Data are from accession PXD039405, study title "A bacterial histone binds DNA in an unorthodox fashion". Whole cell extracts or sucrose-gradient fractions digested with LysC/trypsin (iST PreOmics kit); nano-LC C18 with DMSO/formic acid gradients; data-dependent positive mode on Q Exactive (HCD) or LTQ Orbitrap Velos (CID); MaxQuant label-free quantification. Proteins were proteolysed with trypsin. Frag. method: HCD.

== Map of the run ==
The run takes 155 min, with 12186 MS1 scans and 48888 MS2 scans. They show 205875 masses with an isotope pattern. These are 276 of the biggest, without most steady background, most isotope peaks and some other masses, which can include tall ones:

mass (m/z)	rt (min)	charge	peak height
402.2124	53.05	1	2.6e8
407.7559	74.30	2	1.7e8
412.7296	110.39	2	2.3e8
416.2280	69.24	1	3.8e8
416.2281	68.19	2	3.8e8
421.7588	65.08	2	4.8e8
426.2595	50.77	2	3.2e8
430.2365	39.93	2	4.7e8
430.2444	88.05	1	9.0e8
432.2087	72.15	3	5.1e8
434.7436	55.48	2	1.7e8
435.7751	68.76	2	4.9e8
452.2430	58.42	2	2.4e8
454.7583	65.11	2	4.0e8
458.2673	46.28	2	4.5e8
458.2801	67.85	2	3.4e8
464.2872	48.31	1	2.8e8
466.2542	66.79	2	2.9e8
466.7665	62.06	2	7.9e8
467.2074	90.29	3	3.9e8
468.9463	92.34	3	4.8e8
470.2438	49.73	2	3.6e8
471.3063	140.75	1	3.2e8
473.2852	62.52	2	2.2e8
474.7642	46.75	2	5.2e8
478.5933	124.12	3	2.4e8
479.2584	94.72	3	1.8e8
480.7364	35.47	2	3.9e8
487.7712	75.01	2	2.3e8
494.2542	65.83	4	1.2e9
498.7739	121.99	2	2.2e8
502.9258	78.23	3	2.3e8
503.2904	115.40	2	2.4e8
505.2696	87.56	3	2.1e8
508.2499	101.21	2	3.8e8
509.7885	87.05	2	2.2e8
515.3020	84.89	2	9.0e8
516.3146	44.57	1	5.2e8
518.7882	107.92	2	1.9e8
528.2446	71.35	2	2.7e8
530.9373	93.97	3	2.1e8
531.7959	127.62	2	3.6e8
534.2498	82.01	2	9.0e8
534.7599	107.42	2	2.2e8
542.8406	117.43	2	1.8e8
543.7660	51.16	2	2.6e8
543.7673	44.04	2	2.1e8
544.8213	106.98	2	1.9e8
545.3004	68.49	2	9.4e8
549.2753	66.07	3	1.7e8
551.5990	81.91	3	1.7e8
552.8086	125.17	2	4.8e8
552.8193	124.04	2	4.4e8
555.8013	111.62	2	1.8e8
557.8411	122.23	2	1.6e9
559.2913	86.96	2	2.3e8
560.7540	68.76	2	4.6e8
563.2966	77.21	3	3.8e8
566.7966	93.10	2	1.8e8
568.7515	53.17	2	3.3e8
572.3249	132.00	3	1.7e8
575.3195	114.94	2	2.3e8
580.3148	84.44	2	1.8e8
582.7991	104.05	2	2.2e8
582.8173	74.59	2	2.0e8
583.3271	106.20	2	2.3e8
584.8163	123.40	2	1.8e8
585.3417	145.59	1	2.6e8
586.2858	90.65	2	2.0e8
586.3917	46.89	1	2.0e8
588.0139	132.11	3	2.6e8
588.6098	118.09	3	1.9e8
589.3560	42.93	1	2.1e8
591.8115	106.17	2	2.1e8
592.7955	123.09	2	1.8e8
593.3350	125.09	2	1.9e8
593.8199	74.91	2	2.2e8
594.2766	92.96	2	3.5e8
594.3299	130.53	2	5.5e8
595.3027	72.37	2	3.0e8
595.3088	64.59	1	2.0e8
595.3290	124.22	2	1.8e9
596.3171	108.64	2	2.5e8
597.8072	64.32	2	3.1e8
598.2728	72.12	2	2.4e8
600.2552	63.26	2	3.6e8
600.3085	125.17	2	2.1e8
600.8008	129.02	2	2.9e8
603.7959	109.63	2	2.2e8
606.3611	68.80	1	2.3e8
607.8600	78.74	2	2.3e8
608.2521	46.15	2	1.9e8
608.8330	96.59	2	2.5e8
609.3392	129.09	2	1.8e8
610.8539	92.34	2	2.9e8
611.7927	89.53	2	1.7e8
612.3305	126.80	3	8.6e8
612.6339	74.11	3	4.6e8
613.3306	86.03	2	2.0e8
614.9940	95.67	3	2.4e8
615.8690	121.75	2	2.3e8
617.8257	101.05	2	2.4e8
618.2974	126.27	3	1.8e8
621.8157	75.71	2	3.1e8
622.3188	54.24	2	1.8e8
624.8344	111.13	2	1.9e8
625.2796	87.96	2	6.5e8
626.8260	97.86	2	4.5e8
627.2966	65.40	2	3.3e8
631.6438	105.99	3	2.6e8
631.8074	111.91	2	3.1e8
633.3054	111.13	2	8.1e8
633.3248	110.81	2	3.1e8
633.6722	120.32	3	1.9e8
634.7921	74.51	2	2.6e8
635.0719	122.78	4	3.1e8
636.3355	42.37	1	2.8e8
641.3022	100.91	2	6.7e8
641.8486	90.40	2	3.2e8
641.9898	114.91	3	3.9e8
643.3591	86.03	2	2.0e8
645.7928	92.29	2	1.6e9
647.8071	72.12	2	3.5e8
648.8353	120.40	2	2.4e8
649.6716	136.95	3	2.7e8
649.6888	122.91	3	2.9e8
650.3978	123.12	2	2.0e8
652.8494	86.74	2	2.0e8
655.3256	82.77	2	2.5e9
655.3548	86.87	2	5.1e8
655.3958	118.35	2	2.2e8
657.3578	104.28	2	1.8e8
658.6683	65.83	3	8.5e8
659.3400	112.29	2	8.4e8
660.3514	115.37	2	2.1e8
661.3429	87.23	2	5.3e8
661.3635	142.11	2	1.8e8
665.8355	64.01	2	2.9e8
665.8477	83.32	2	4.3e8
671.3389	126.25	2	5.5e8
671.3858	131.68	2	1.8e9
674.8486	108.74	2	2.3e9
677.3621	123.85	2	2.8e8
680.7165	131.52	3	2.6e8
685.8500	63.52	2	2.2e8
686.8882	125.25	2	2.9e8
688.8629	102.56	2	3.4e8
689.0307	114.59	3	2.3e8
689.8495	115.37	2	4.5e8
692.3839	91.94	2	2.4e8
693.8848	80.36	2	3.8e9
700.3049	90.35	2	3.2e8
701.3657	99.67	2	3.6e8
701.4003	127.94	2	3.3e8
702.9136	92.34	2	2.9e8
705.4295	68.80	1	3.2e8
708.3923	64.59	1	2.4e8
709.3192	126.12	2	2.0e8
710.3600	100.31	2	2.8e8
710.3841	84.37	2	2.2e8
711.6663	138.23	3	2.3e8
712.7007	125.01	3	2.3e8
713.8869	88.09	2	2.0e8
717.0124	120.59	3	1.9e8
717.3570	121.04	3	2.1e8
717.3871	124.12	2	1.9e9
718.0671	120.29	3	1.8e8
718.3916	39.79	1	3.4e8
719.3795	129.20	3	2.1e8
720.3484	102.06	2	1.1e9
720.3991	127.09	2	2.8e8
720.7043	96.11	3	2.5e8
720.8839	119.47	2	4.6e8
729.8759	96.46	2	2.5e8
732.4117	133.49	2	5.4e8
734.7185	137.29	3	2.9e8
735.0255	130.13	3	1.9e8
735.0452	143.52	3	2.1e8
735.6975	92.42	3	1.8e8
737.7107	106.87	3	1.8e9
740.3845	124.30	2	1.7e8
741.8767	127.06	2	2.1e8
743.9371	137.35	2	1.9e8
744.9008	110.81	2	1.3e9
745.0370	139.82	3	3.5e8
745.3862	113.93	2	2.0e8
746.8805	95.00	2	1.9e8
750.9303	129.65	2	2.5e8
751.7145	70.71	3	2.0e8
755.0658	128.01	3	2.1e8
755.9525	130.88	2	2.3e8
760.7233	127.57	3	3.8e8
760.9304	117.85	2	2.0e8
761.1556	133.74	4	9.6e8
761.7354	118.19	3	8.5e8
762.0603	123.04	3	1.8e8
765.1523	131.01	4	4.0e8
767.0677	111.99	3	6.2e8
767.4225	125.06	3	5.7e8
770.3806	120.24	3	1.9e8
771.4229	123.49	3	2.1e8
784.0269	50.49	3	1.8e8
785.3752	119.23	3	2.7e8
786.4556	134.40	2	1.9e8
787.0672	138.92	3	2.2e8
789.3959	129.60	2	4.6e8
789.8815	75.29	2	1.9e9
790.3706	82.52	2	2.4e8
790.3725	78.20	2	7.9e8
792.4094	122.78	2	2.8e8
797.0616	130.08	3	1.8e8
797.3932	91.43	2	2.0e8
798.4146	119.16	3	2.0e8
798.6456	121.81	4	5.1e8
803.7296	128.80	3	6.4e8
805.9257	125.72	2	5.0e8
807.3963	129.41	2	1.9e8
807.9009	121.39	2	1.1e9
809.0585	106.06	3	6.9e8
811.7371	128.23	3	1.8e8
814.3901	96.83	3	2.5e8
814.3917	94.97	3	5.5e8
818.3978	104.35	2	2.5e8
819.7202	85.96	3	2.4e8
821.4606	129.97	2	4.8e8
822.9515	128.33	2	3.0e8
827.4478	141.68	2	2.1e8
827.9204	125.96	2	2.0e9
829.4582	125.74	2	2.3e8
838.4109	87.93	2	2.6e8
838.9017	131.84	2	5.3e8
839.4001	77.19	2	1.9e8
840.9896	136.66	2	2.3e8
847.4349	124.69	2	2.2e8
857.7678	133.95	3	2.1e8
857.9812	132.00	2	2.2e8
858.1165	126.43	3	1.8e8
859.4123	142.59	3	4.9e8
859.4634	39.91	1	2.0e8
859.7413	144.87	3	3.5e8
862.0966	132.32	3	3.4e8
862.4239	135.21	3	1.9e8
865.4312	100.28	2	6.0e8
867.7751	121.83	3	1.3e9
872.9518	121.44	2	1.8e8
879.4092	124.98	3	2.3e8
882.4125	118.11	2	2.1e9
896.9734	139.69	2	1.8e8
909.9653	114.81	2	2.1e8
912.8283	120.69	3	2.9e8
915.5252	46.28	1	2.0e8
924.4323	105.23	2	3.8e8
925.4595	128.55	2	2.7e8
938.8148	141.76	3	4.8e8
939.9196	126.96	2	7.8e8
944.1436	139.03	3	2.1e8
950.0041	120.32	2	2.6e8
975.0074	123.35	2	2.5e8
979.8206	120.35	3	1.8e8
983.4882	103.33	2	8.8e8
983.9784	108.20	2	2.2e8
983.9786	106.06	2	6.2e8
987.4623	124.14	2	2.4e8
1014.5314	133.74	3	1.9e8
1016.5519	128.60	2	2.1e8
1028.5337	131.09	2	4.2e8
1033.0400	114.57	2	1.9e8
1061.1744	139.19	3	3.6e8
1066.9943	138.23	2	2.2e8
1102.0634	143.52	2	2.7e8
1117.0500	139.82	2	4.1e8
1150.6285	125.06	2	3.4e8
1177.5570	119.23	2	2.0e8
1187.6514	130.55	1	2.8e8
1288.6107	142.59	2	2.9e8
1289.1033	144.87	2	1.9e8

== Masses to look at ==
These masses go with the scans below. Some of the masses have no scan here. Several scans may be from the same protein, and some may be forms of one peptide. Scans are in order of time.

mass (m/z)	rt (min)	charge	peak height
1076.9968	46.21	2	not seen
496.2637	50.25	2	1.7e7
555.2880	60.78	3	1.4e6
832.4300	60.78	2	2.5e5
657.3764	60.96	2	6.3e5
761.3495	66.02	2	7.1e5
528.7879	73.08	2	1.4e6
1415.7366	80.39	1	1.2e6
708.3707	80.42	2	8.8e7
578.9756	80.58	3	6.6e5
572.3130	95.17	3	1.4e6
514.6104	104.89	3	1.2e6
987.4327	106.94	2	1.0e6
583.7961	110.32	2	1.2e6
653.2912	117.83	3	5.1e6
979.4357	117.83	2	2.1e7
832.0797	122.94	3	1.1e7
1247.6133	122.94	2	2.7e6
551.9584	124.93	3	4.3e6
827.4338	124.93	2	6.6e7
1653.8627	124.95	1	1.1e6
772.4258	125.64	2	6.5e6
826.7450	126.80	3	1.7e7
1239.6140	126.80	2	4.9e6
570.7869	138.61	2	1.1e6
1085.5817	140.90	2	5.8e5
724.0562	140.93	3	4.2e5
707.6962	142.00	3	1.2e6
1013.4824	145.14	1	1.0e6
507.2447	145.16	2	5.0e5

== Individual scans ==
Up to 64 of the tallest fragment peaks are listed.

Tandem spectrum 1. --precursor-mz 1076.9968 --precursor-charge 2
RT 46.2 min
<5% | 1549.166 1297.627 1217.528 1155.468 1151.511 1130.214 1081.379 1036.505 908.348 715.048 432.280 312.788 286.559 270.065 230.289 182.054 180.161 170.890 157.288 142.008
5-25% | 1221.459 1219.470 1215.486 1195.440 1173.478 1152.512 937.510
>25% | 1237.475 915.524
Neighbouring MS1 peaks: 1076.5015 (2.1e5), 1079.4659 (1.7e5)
Rank 1: unknown

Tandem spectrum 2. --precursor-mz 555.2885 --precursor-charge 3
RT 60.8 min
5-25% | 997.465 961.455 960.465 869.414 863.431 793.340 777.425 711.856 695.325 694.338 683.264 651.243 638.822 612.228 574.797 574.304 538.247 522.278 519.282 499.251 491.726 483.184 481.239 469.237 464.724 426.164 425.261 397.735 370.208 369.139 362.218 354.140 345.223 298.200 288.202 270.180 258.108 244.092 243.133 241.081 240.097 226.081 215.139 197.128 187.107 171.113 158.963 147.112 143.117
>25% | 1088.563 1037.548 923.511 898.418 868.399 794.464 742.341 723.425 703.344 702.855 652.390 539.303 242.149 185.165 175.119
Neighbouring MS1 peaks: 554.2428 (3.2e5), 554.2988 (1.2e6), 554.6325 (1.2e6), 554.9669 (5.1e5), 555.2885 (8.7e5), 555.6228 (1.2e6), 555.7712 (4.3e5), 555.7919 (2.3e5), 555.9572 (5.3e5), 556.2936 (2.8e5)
Rank 1: AGLQEQNEAAINHIR (prob. 0.99)
Protein: SHSP domain-containing protein (Bd1268, Q6MNI6)
Annotated peaks:
- 143.117: internal GL-CO
- 171.113: internal GL
- 175.119: y1+
- 226.081: internal NE-H2O
- 240.097: internal QE-H2O
- 242.149: b3+
- 244.092: internal NE
- 258.108: internal QE
- 288.202: y2+
- 362.218: y6++
- 370.208: b4+
- 397.735: y7++
- 425.261: y3+
- 481.239: b5-H2O+
- 499.251: b5+
- 519.282: y9++
- 522.278: y4-NH3+
- 539.303: y4+
- 574.304: y10-H2O++
- 574.797: y10-NH3++
- 638.822: y11-H2O++
- 652.390: y5+
- 702.855: y12-H2O++
- 703.344: y12-NH3++
- 711.856: y12++
- 723.425: y6+
- 794.464: y7+
- 923.511: y8+
- 1037.548: y9+

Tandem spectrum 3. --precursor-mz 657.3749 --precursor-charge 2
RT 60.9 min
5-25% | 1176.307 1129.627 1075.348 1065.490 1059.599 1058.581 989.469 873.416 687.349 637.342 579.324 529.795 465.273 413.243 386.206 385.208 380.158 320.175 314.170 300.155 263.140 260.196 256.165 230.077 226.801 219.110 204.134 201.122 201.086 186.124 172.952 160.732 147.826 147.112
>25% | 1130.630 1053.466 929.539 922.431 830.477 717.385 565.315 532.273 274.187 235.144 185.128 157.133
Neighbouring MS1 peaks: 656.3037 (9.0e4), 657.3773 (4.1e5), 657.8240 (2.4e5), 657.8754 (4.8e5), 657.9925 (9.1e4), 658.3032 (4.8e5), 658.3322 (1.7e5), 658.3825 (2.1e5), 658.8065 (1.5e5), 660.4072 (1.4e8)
Rank 1: ALAEVIK[Carbamidomethyl]AEGGAK (prob. 0.75)
Protein: Electron transfer flavoprotein subunit beta (etfB, Q6MRQ2), if the peptide is right
Annotated peaks:
- 147.112: y1+
- 157.133: a2+
- 185.128: b2+
- 201.086: internal AE
- 201.122: y2-NH3+
- 256.165: b3+
- 300.155: internal AEV
- 314.170: internal LAE
- 385.208: b4+
- 386.206: internal K[Carbamidomethyl]AE
- 465.273: y9++
- 529.795: y10++
- 532.273: y6+
- 565.315: y11++
- 717.385: y7+
- 830.477: y8+
- 929.539: y9+
- 1058.581: y10+
- 1129.627: y11+

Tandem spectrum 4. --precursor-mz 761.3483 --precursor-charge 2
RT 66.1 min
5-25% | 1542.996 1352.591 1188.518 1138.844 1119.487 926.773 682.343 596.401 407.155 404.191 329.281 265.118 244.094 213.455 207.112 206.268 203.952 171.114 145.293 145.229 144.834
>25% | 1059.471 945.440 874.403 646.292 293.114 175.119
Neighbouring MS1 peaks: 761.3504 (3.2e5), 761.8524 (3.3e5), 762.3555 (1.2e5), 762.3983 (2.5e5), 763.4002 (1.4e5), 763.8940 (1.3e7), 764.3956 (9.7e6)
Rank 1: VAYENALDNQNDR (prob. 0.99)
Protein: SHSP domain-containing protein (Bd1268, Q6MNI6)
Annotated peaks:
- 171.114: b2+
- 175.119: y1+
- 244.094: internal EN
- 265.118: internal YE-CO
- 293.114: internal YE
- 404.191: y3+
- 407.155: internal YEN
- 646.292: y5+
- 874.403: y7+
- 945.440: y8+
- 1059.471: y9+
- 1188.518: y10+

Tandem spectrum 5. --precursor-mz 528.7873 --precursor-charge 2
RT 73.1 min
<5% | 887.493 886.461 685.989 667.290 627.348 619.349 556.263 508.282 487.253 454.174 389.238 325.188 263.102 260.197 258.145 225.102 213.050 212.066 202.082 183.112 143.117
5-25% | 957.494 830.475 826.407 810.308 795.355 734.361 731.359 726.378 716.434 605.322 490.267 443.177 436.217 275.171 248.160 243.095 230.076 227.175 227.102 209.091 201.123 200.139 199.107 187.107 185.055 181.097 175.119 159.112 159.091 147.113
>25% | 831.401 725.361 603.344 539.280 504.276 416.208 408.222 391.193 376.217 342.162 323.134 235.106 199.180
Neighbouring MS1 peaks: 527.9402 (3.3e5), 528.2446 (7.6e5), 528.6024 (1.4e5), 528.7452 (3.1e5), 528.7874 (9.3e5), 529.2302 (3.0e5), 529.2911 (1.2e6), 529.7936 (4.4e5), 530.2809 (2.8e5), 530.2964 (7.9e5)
Rank 1: EPNLVISER (prob. 0.99)
Protein: Transcription factor zinc-finger domain-containing protein (Bd3657, Q6MH95)
Annotated peaks:
- 175.119: y1+
- 199.107: a2+
- 209.091: b2-H2O+
- 227.102: b2+
- 323.134: b3-H2O+
- 325.188: internal PNL
- 391.193: y3+
- 436.217: b4-H2O+
- 487.253: y4-NH3+
- 504.276: y4+
- 603.344: y5+
- 716.434: y6+
- 830.475: y7+

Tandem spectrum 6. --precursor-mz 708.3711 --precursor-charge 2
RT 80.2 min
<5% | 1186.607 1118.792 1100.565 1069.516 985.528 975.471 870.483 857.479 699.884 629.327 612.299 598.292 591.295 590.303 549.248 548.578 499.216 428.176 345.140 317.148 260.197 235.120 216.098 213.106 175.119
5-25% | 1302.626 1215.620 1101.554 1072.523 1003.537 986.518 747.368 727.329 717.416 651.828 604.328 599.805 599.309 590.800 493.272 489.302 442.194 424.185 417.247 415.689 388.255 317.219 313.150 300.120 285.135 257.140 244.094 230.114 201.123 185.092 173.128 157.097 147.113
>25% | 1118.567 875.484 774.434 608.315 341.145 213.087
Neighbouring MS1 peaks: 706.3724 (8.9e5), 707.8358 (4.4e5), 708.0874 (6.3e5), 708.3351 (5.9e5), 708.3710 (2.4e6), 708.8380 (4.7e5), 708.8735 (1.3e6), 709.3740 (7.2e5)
Rank 1: ISPDQTGIDTAGIK (prob. 0.99)
Protein: Electron transfer flavoprotein subunit beta (etfB, Q6MRQ2)
Annotated peaks:
- 147.113: y1+
- 157.097: internal SP-CO
- 173.128: a2+
- 185.092: internal SP
- 201.123: b2+
- 213.087: internal PD
- 216.098: internal DQ-CO
- 230.114: internal QT
- 244.094: internal DQ
- 260.197: y2+
- 300.120: internal SPD
- 317.219: y3+
- 341.145: internal PDQ
- 345.140: internal DQT
- 388.255: y4+
- 428.176: internal SPDQ
- 442.194: internal PDQT
- 489.302: y5+
- 493.272: y10-H2O++
- 499.216: internal PDQTG
- 599.309: y12-H2O++
- 599.805: y12-NH3++
- 604.328: y6+
- 608.315: y12++
- 612.299: internal PDQTGI
- 651.828: y13++
- 717.416: y7+
- 774.434: y8+
- 857.479: y9-H2O+
- 875.484: y9+
- 985.528: y10-H2O+
- 986.518: y10-NH3+
- 1003.537: y10+
- 1100.565: y11-H2O+
- 1118.567: y11+
- 1215.620: y12+

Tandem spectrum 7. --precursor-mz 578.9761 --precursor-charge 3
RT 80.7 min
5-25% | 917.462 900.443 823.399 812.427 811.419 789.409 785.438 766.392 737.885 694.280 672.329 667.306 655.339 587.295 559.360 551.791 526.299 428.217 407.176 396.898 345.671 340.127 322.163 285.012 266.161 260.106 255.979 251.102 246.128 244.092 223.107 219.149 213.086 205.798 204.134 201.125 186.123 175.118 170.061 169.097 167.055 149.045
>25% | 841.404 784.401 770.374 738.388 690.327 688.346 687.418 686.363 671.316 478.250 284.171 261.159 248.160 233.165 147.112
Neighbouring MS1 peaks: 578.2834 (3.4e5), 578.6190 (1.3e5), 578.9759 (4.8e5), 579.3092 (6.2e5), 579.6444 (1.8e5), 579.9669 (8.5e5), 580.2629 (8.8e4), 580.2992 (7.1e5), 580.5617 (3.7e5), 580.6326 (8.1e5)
Rank 1: IFVC[Carbamidomethyl]IK[Carbamidomethyl]QVPDTETK (prob. 0.90)
Protein: Electron transfer flavoprotein subunit beta (etfB, Q6MRQ2)
Annotated peaks:
- 147.112: y1+
- 233.165: a2+
- 248.160: y2+
- 261.159: b2+
- 345.671: y6++
- 407.176: internal FVC[Carbamidomethyl]
- 478.250: y4+
- 551.791: y9++
- 587.295: internal C[Carbamidomethyl]IK[Carbamidomethyl]Q
- 672.329: y6-H2O+
- 688.346: y11++
- 690.327: y6+
- 737.885: y12++
- 789.409: y7+
- 811.419: y13++
- 900.443: y8-NH3+
- 917.462: y8+

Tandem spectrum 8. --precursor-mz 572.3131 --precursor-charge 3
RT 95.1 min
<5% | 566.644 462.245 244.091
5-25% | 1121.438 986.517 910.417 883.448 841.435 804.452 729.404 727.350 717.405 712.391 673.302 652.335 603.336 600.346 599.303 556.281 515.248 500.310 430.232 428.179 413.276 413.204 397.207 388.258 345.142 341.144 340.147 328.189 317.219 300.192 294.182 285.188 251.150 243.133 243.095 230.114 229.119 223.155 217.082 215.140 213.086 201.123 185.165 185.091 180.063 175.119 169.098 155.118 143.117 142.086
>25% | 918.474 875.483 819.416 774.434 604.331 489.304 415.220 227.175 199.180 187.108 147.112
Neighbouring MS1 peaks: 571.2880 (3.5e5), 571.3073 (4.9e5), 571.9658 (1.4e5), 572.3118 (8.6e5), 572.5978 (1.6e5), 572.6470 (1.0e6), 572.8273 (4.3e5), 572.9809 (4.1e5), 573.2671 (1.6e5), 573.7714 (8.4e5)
Compared with scan 6, the neutral mass is about 299.19 Da heavier. Recurring here: that scan's y1+, y3+, y4+, y5+, y6+, y7+, y8+ and y9+. Moved by the same mass: scan 6's b2+ to 500.310 (b4+ here).
Rank 1: IK[Carboxymethyl]ISPDQTGIDTAGIK (prob. 0.70)
Protein: Electron transfer flavoprotein subunit beta (etfB, Q6MRQ2), if the peptide is right
Annotated peaks:
- 142.086: b2-NH3++
- 147.112: y1+
- 230.114: internal TAG
- 300.192: b2+
- 317.219: y3+
- 341.144: internal PDQ
- 345.142: internal DQT
- 388.258: y4+
- 413.204: internal ISPD
- 413.276: b3+
- 428.179: internal SPDQ
- 462.245: b8-H2O++
- 489.304: y5+
- 500.310: b4+
- 566.644: precursor-NH3+++
- 599.303: y12-H2O++
- 604.331: y6+
- 712.391: b6+
- 717.405: y7+
- 774.434: y8+
- 875.483: y9+
- 986.517: y10-NH3+

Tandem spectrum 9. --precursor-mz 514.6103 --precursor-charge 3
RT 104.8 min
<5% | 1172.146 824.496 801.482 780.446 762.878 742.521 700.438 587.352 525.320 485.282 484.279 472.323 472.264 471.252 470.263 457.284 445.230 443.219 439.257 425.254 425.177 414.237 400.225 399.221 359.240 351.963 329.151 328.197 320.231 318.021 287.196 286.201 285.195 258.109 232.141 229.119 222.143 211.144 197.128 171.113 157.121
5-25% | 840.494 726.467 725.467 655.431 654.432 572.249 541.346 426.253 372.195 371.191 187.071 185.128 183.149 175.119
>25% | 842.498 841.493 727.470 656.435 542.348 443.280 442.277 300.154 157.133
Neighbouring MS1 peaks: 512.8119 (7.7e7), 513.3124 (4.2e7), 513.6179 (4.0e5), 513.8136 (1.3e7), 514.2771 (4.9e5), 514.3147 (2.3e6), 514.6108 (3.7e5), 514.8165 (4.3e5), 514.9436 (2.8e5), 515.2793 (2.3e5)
Rank 1: HTDAFPATDLIIAR picked at isotope +1 (prob. 0.65)
Protein: DNA-3-methyladenine glycosylase II (Bd0253, Q6MR46), if the peptide is right
Annotated peaks:
- 175.119: y1+
- 359.240: y3+
- 425.177: b4+
- 472.323: y4+
- 572.249: b5+
- 700.438: y6+
- 801.482: y7+

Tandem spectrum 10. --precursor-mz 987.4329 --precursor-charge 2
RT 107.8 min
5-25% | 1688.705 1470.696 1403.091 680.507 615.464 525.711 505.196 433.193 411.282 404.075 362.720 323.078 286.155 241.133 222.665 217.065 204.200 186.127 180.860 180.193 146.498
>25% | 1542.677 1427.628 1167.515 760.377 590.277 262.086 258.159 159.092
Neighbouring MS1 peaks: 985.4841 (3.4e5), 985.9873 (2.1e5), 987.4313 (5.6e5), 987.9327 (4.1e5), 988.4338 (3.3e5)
Rank 1: WVM[Oxidation]NPYDEYAVEEANK (prob. 0.90)
Protein: Electron transfer flavoprotein subunit beta (etfB, Q6MRQ2)
Annotated peaks:
- 159.092: imm(W)
- 258.159: a2+
- 262.086: internal M[Oxidation]N
- 286.155: b2+
- 433.193: b3+
- 505.196: internal PYDE
- 590.277: y5+
- 760.377: y7+
- 1167.515: y10+
- 1427.628: y12+
- 1688.705: y14+

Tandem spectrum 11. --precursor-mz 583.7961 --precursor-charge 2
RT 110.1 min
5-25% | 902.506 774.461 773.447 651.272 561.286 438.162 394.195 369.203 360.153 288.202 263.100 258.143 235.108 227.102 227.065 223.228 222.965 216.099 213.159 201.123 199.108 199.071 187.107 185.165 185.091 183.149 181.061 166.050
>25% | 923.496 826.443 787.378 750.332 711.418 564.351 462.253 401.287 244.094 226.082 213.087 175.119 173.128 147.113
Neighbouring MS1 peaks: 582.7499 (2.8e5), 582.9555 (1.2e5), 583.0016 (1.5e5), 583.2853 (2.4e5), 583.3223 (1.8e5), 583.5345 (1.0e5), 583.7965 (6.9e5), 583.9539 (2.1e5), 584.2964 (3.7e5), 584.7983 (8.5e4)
Rank 1: ENPDFYILR (prob. 0.99)
Protein: SHSP domain-containing protein (Bd1268, Q6MNI6)
Annotated peaks:
- 175.119: y1+
- 185.091: internal PD-CO
- 213.087: internal PD
- 216.099: a2+
- 226.082: b2-H2O+
- 227.065: b2-NH3+
- 235.108: internal DF-CO
- 244.094: b2+
- 263.100: internal DF
- 288.202: y2+
- 360.153: internal PDF
- 401.287: y3+
- 438.162: b4-H2O+
- 462.253: y7++
- 564.351: y4+
- 711.418: y5+
- 826.443: y6+
- 923.496: y7+

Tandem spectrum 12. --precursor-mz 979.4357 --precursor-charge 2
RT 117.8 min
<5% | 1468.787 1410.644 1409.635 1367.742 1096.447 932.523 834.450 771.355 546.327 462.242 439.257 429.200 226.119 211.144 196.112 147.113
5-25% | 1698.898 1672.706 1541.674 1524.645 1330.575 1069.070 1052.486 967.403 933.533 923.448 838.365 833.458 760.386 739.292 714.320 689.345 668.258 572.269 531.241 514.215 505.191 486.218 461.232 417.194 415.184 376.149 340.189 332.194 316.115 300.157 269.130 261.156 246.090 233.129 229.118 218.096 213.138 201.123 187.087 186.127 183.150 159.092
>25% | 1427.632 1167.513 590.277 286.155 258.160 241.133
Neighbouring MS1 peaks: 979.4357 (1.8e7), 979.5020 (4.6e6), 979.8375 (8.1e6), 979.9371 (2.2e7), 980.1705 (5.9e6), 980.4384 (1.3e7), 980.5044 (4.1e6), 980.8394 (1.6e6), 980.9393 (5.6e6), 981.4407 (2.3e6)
Relative to scan 10, this peptide measures about 15.99 Da lighter. Shared peaks include that scan's b2+, y5+, y7+, y10+ and y12+. Shifted by that mass: that scan's b3+ to 417.194, y14+ to 1672.706.
Rank 1: WVMNPYDEYAVEEANK (prob. 0.99)
Protein: Electron transfer flavoprotein subunit beta (etfB, Q6MRQ2)
Annotated peaks:
- 147.113: y1+
- 159.092: imm(W)
- 201.123: internal VE-CO
- 218.096: internal MN-CO
- 229.118: internal VE
- 246.090: internal MN
- 258.160: a2+
- 261.156: y2+
- 286.155: b2+
- 300.157: internal AVE
- 332.194: y3+
- 376.149: internal PYD
- 417.194: b3+
- 429.200: internal AVEE
- 461.232: y4+
- 505.191: internal PYDE
- 514.215: b4-NH3+
- 531.241: b4+
- 572.269: y5-H2O+
- 590.277: y5+
- 668.258: internal PYDEY
- 689.345: y6+
- 714.320: y12++
- 739.292: internal PYDEYA
- 760.386: y7+
- 923.448: y8+
- 1052.486: y9+
- 1167.513: y10+
- 1330.575: y11+
- 1409.635: y12-H2O+
- 1427.632: y12+
- 1524.645: y13-NH3+
- 1541.674: y13+
- 1672.706: y14+

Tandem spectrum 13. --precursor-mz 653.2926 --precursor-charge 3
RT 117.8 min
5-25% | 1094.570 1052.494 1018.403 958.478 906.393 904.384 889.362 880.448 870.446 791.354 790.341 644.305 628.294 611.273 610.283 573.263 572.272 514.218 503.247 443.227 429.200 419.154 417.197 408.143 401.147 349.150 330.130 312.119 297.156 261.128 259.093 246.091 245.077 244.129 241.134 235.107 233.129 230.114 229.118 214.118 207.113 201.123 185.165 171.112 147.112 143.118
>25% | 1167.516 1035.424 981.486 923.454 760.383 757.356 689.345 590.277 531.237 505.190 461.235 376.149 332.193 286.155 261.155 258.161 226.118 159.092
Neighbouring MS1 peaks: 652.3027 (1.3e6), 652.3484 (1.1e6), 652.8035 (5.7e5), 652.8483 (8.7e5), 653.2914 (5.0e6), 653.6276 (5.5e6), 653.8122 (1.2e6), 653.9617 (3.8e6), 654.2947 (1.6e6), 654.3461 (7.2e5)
The same neutral mass as scan 12, in a different charge state and at about the same time. Shared peaks include that scan's y3+, y4+, y5+, y6+, y7+, y8+, y9+ and y10+.
Rank 1: WVMNPYDEYAVEEANK (prob. 0.99)
Protein: Electron transfer flavoprotein subunit beta (etfB, Q6MRQ2)
Annotated peaks:
- 143.118: internal AV-CO
- 147.112: y1+
- 159.092: imm(W)
- 171.112: internal AV
- 201.123: internal VE-CO
- 207.113: internal YA-CO
- 229.118: internal VE
- 235.107: internal YA
- 244.129: y2-NH3+
- 245.077: internal DE
- 246.091: internal MN
- 258.161: a2+
- 259.093: internal EE
- 261.155: y2+
- 286.155: b2+
- 312.119: internal EEA-H2O
- 330.130: internal EEA
- 332.193: y3+
- 376.149: internal PYD
- 408.143: internal YDE
- 417.197: b3+
- 429.200: internal AVEE
- 443.227: y4-H2O+
- 461.235: y4+
- 503.247: a4+
- 505.190: internal PYDE
- 531.237: b4+
- 572.272: y5-H2O+
- 590.277: y5+
- 610.283: b5-H2O+
- 628.294: b5+
- 689.345: y6+
- 760.383: y7+
- 791.354: b6+
- 889.362: b7-NH3+
- 923.454: y8+
- 1018.403: b8-NH3+
- 1035.424: b8+
- 1052.494: y9+
- 1167.516: y10+

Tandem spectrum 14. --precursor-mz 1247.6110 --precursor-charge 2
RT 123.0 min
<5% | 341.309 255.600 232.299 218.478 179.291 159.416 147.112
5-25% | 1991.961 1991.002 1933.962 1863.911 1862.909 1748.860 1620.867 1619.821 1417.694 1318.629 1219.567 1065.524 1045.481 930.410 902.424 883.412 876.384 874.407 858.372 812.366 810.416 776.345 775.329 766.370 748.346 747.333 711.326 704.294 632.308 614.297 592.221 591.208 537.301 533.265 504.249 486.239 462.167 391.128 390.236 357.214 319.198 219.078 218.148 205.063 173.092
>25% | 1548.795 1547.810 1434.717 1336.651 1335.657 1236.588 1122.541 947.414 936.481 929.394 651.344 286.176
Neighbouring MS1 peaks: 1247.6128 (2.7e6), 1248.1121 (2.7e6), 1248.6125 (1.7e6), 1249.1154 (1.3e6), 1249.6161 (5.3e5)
Rank 1: TALAM[Oxidation]GADEAIVVNGEGLDNFATAK (prob. 0.99)
Protein: Electron transfer flavoprotein subunit beta (etfB, Q6MRQ2)
Annotated peaks:
- 147.112: y1+
- 173.092: b2+
- 205.063: internal M[Oxidation]G
- 218.148: y2+
- 219.078: internal AM[Oxidation]
- 286.176: b3+
- 319.198: y3+
- 357.214: b4+
- 390.236: y4+
- 391.128: internal M[Oxidation]GAD
- 486.239: b5-H2O+
- 504.249: b5+
- 537.301: y5+
- 614.297: b7-H2O+
- 632.308: b7+
- 651.344: y6+
- 747.333: b8+
- 766.370: y7+
- 858.372: b9-H2O+
- 876.384: b9+
- 883.412: b10-CH4SO+
- 929.394: b10-H2O+
- 936.481: y9+
- 947.414: b10+
- 1065.524: y10+
- 1122.541: y11+
- 1219.567: y12-NH3+
- 1236.588: y12+
- 1318.629: y13-NH3+
- 1335.657: y13+
- 1336.651: y13+ iso1
- 1417.694: y14-NH3+
- 1434.717: y14+
- 1547.810: y15+
- 1862.909: y18+
- 1863.911: y18+ iso1
- 1933.962: y19+
- 1991.002: y20+

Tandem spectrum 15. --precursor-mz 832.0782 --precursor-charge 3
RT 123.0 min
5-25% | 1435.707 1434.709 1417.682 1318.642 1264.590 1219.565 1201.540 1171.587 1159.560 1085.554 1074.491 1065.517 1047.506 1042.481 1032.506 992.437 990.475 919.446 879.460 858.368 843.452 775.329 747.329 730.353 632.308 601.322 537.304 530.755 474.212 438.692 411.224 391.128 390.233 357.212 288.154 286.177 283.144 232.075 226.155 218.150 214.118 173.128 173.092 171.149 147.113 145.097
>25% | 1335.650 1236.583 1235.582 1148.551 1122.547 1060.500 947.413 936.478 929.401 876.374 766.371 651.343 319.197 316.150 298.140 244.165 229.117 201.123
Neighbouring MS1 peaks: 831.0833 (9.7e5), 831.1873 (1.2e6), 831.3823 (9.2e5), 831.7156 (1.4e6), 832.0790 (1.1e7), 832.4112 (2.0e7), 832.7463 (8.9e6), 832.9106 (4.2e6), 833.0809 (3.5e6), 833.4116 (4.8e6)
The same neutral mass as scan 14, at another charge and at about the same time. Shared peaks include that scan's y6+, y7+, y9+, y10+, y11+, y12+, y13+ and y14+.
Rank 1: TALAM[Oxidation]GADEAIVVNGEGLDNFATAK (prob. 0.99)
Protein: Electron transfer flavoprotein subunit beta (etfB, Q6MRQ2)
Annotated peaks:
- 145.097: a2+
- 147.113: y1+
- 173.092: b2+
- 201.123: y2-NH3+
- 214.118: internal VN
- 218.150: y2+
- 229.117: internal LD
- 286.177: b3+
- 319.197: y3+
- 357.212: b4+
- 390.233: y4+
- 391.128: internal M[Oxidation]GAD
- 537.304: y5+
- 632.308: b7+
- 651.343: y6+
- 747.329: b8+
- 766.371: y7+
- 858.368: b9-H2O+
- 876.374: b9+
- 879.460: y8+
- 919.446: y9-NH3+
- 929.401: b10-H2O+
- 936.478: y9+
- 947.413: b10+
- 1032.506: a11+
- 1042.481: b11-H2O+
- 1047.506: y10-H2O+
- 1060.500: b11+
- 1065.517: y10+
- 1122.547: y11+
- 1159.560: b12+
- 1219.565: y12-NH3+
- 1236.583: y12+
- 1318.642: y13-NH3+
- 1335.650: y13+
- 1417.682: y14-NH3+
- 1434.709: y14+
- 1435.707: y14+ iso1

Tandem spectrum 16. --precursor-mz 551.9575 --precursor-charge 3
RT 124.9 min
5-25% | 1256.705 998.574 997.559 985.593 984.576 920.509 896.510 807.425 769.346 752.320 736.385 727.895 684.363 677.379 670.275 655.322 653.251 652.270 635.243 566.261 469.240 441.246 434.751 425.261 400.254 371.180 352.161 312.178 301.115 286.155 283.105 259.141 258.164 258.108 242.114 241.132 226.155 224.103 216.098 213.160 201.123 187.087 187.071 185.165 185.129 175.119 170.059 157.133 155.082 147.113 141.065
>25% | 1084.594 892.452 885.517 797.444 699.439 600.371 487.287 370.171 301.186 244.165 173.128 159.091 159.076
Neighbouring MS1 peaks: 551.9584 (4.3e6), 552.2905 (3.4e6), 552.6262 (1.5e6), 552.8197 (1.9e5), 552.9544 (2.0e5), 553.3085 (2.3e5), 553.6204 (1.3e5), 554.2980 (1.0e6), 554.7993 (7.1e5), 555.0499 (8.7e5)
Rank 1: DANPGSQVWVLSVGPK (prob. 0.99)
Protein: Electron transfer flavoprotein subunit beta (etfB, Q6MRQ2)
Annotated peaks:
- 147.113: y1+
- 155.082: internal PG
- 159.076: a2+
- 159.091: imm(W)
- 173.128: internal LS-CO
- 185.165: internal VL-CO
- 187.071: b2+
- 201.123: internal LS
- 213.160: internal VL
- 216.098: internal SQ
- 224.103: internal PGS-H2O
- 226.155: y2-H2O+
- 242.114: internal PGS
- 244.165: y2+
- 283.105: b3-H2O+
- 286.155: internal VW
- 301.115: b3+
- 301.186: y3+
- 370.171: internal PGSQ
- 400.254: y4+
- 434.751: y8-NH3++
- 469.240: internal PGSQV
- 487.287: y5+
- 600.371: y6+
- 652.270: b7-H2O+
- 653.251: b7-NH3+
- 655.322: internal PGSQVW
- 670.275: b7+
- 677.379: y13++
- 699.439: y7+
- 752.320: b8-NH3+
- 769.346: b8+
- 885.517: y8+
- 1256.705: y12+

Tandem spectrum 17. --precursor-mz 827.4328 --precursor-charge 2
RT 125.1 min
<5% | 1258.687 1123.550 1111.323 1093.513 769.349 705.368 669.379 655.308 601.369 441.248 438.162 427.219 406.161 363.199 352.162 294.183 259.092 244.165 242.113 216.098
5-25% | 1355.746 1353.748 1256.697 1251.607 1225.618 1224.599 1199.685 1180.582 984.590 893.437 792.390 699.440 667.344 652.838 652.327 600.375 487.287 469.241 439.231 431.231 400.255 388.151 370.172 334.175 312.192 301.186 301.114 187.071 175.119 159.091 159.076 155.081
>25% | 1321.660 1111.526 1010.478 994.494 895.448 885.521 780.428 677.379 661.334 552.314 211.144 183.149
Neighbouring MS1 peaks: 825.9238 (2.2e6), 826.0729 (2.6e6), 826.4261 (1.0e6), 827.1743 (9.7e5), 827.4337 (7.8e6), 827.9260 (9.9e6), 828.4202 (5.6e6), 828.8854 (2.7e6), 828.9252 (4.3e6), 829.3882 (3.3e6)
The same neutral mass as scan 16, at another charge and at about the same time. Shared peaks include scan 16's y3+, y4+, y5+, y6+, y7+, y8+, y12+ and y13++.
Rank 1: DANPGSQVWVLSVGPK (prob. 0.99)
Protein: Electron transfer flavoprotein subunit beta (etfB, Q6MRQ2)
Annotated peaks:
- 159.076: a2+
- 159.091: imm(W)
- 187.071: b2+
- 242.113: internal PGS
- 244.165: y2+
- 301.114: b3+
- 301.186: y3+
- 370.172: internal PGSQ
- 400.255: y4+
- 438.162: b5-NH3+
- 469.241: internal PGSQV
- 487.287: y5+
- 600.375: y6+
- 677.379: y13++
- 699.440: y7+
- 769.349: b8+
- 885.521: y8+
- 984.590: y9+
- 1199.685: y11+
- 1256.697: y12+
- 1353.748: y13+

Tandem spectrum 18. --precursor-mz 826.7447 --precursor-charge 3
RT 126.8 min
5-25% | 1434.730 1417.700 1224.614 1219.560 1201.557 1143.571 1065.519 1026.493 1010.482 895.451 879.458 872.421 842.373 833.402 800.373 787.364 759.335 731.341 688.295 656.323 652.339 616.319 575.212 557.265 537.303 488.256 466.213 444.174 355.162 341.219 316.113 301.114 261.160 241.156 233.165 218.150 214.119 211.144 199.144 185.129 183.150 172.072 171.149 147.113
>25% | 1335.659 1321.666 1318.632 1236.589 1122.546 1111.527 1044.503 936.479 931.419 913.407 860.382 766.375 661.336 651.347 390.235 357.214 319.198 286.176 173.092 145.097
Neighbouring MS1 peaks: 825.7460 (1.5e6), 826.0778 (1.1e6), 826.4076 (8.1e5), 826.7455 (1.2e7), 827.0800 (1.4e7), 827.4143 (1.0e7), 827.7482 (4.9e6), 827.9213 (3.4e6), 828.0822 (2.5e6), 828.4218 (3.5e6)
Compared with scan 14, this peptide measures about 16.00 Da lighter. The peaks in common include scan 14's y6+, y7+, y9+, y10+, y11+, y12+, y13+ and y14+. Moved by the same mass: scan 14's b5+ to 488.256, b7+ to 616.319, b8+ to 731.341, b9+ to 860.382, b10+ to 931.419.
Rank 1: TALAMGADEAIVVNGEGLDNFATAK (prob. 0.99)
Protein: Electron transfer flavoprotein subunit beta (etfB, Q6MRQ2)
Annotated peaks:
- 145.097: a2+
- 147.113: y1+
- 171.149: internal VV-CO
- 172.072: internal NG
- 173.092: b2+
- 185.129: internal AL
- 199.144: internal VV
- 214.119: internal VN
- 218.150: y2+
- 286.176: b3+
- 301.114: internal NGE
- 316.113: internal ADE
- 319.198: y3+
- 357.214: b4+
- 390.235: y4+
- 488.256: b5+
- 537.303: y5+
- 616.319: b7+
- 651.347: y6+
- 731.341: b8+
- 766.375: y7+
- 842.373: b9-H2O+
- 860.382: b9+
- 879.458: y8+
- 913.407: b10-H2O+
- 931.419: b10+
- 936.479: y9+
- 1026.493: b11-H2O+
- 1044.503: b11+
- 1065.519: y10+
- 1122.546: y11+
- 1143.571: b12+
- 1219.560: y12-NH3+
- 1236.589: y12+
- 1318.632: y13-NH3+
- 1335.659: y13+
- 1417.700: y14-NH3+
- 1434.730: y14+

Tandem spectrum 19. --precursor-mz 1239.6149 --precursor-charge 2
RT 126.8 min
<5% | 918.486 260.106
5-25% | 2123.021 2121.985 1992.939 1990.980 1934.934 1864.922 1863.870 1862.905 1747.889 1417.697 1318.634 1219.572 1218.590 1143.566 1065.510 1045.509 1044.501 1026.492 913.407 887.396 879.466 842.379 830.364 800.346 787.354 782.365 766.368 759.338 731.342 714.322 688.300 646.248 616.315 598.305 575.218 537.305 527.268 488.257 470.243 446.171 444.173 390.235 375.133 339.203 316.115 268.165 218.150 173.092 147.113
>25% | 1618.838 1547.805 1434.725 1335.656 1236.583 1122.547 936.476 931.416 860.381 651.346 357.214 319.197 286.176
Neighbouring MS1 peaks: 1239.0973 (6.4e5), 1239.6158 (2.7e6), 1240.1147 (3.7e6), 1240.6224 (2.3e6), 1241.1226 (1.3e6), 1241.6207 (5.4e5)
Same neutral mass as scan 18, at another charge and at about the same time. Recurring here: scan 18's y7+, y8+, y9+, y10+, y11+, y12+, y13+ and y14+.
Rank 1: TALAMGADEAIVVNGEGLDNFATAK (prob. 0.99)
Protein: Electron transfer flavoprotein subunit beta (etfB, Q6MRQ2)
Annotated peaks:
- 147.113: y1+
- 173.092: b2+
- 218.150: y2+
- 260.106: internal AMG
- 268.165: b3-H2O+
- 286.176: b3+
- 316.115: internal ADE
- 319.197: y3+
- 339.203: b4-H2O+
- 357.214: b4+
- 375.133: internal MGAD
- 390.235: y4+
- 470.243: b5-H2O+
- 488.257: b5+
- 527.268: b6-H2O+
- 537.305: y5+
- 598.305: b7-H2O+
- 616.315: b7+
- 651.346: y6+
- 731.342: b8+
- 766.368: y7+
- 842.379: b9-H2O+
- 860.381: b9+
- 879.466: y8+
- 913.407: b10-H2O+
- 931.416: b10+
- 936.476: y9+
- 1026.492: b11-H2O+
- 1044.501: b11+
- 1065.510: y10+
- 1122.547: y11+
- 1143.566: b12+
- 1218.590: y12-H2O+
- 1219.572: y12-NH3+
- 1236.583: y12+
- 1318.634: y13-NH3+
- 1335.656: y13+
- 1417.697: y14-NH3+
- 1434.725: y14+
- 1547.805: y15+
- 1618.838: y16+
- 1747.889: y17+
- 1862.905: y18+
- 1990.980: y20+
- 2121.985: y21+

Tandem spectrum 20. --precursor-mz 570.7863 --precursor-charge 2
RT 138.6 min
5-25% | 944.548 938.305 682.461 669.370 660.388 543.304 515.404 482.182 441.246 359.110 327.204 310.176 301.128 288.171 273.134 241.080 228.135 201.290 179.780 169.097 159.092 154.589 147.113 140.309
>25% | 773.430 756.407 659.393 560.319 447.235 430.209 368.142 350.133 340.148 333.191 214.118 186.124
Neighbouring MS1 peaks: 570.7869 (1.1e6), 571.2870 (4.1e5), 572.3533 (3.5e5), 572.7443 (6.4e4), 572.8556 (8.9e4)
Rank 1: none found

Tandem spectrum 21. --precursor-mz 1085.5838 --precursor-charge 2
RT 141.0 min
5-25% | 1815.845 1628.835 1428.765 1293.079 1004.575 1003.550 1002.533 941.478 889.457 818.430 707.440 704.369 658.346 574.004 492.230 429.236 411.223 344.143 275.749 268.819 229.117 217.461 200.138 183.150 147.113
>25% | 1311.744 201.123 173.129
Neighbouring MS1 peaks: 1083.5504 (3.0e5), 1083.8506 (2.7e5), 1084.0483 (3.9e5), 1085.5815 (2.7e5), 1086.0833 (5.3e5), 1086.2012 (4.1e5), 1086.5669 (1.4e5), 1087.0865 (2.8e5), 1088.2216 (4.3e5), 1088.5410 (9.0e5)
Rank 1: SLLDLDSDPVIIANVLETDK (prob. 0.99)
Protein: DNA-3-methyladenine glycosylase II (Bd0253, Q6MR46)
Annotated peaks:
- 147.113: y1+
- 173.129: a2+
- 201.123: b2+
- 229.117: internal LD
- 344.143: internal DLD
- 411.223: b4-H2O+
- 429.236: b4+
- 492.230: y4+
- 704.369: y6+
- 818.430: y7+
- 889.457: y8+
- 1002.533: y9+
- 1311.744: y12+
- 1628.835: y15+

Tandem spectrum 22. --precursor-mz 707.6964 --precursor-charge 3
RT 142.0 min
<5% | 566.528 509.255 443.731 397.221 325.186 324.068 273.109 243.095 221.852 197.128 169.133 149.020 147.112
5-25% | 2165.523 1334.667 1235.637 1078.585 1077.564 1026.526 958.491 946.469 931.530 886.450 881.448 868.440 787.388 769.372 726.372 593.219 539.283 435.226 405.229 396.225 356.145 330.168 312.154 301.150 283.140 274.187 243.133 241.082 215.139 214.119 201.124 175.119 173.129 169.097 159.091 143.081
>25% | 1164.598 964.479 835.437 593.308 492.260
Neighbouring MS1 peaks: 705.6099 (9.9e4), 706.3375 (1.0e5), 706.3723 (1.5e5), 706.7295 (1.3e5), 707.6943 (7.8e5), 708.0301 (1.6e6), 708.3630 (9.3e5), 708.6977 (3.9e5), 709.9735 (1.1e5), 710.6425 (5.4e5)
Rank 1: unknown

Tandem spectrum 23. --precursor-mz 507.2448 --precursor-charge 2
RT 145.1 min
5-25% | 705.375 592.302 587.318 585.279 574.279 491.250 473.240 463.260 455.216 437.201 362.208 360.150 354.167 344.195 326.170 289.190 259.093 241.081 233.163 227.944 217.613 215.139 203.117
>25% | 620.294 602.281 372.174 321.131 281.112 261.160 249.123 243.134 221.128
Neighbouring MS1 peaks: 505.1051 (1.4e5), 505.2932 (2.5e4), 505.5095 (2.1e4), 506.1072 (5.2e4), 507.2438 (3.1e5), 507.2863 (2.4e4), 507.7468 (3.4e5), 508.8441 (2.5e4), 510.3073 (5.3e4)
Rank 1: TFLEELFD (prob. 0.99)
Protein: Transcription factor zinc-finger domain-containing protein (Bd3657, Q6MH95)
Annotated peaks:
- 215.139: internal LE-CO
- 221.128: a2+
- 233.163: internal FL-CO
- 241.081: internal EE-H2O
- 243.134: internal LE
- 249.123: b2+
- 259.093: internal EE
- 261.160: internal FL
- 281.112: y2+
- 344.195: b3-H2O+
- 354.167: internal LEE-H2O
- 362.208: b3+
- 372.174: internal LEE
- 473.240: b4-H2O+
- 491.250: b4+
- 592.302: a5+
- 602.281: b5-H2O+
- 620.294: b5+

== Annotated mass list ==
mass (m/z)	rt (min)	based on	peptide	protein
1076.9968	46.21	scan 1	not assigned	-
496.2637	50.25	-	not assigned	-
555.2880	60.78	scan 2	AGLQEQNEAAINHIR	SHSP domain-containing protein (Q6MNI6)
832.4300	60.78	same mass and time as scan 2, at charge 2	AGLQEQNEAAINHIR	SHSP domain-containing protein (Q6MNI6)
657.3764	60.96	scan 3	ALAEVIK[Carbamidomethyl]AEGGAK (uncertain)	etfB, if the peptide is right
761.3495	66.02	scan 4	VAYENALDNQNDR	SHSP domain-containing protein (Q6MNI6)
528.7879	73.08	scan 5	EPNLVISER	Transcription factor zinc-finger domain-containing protein (Q6MH95)
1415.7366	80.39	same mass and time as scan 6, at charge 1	ISPDQTGIDTAGIK	etfB
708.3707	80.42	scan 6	ISPDQTGIDTAGIK	etfB
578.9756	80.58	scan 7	IFVC[Carbamidomethyl]IK[Carbamidomethyl]QVPDTETK	etfB
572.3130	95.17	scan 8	IK[Carboxymethyl]ISPDQTGIDTAGIK (uncertain)	etfB, if the peptide is right
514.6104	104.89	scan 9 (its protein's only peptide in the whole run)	HTDAFPATDLIIAR picked at isotope +1 (uncertain)	DNA-3-methyladenine glycosylase II (Q6MR46), if the peptide is right (rests on one peptide)
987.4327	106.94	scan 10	WVM[Oxidation]NPYDEYAVEEANK	etfB
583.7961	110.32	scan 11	ENPDFYILR	SHSP domain-containing protein (Q6MNI6)
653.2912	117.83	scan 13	WVMNPYDEYAVEEANK	etfB
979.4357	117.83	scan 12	WVMNPYDEYAVEEANK	etfB
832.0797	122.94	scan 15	TALAM[Oxidation]GADEAIVVNGEGLDNFATAK	etfB
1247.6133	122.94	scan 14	TALAM[Oxidation]GADEAIVVNGEGLDNFATAK	etfB
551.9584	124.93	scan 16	DANPGSQVWVLSVGPK	etfB
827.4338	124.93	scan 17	DANPGSQVWVLSVGPK	etfB
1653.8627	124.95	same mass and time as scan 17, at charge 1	DANPGSQVWVLSVGPK	etfB
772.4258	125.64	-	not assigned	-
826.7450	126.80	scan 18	TALAMGADEAIVVNGEGLDNFATAK	etfB
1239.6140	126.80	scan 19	TALAMGADEAIVVNGEGLDNFATAK	etfB
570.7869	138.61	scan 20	not assigned	-
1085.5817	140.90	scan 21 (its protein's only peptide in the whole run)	SLLDLDSDPVIIANVLETDK	DNA-3-methyladenine glycosylase II (Q6MR46) (rests on one peptide)
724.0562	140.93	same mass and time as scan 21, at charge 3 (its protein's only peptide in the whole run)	SLLDLDSDPVIIANVLETDK	DNA-3-methyladenine glycosylase II (Q6MR46) (rests on one peptide)
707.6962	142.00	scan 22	not assigned	-
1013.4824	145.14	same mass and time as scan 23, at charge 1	TFLEELFD	Transcription factor zinc-finger domain-containing protein (Q6MH95)
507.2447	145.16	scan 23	TFLEELFD	Transcription factor zinc-finger domain-containing protein (Q6MH95)

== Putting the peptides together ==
- Scans 2, 4 and 11: 3 peptides of SHSP domain-containing protein (Bd1268, Q6MNI6). These scans cover residues 50-64, 259-271 and 332-340 of its 427 residues.
- Scans 5 and 23: 2 peptides of Transcription factor zinc-finger domain-containing protein (Bd3657, Q6MH95). These scans cover residues 23-31 and 98-105 of its 105 residues.
- Scans 6, 7, 10, 12, 13, 14, 15, 16, 17, 18 and 19: 5 peptides of Electron transfer flavoprotein subunit beta (etfB, Q6MRQ2). These scans cover residues 3-16, 19-48, 51-66 and 75-99 of its 257 residues. Scans 3 and 8 may belong here too.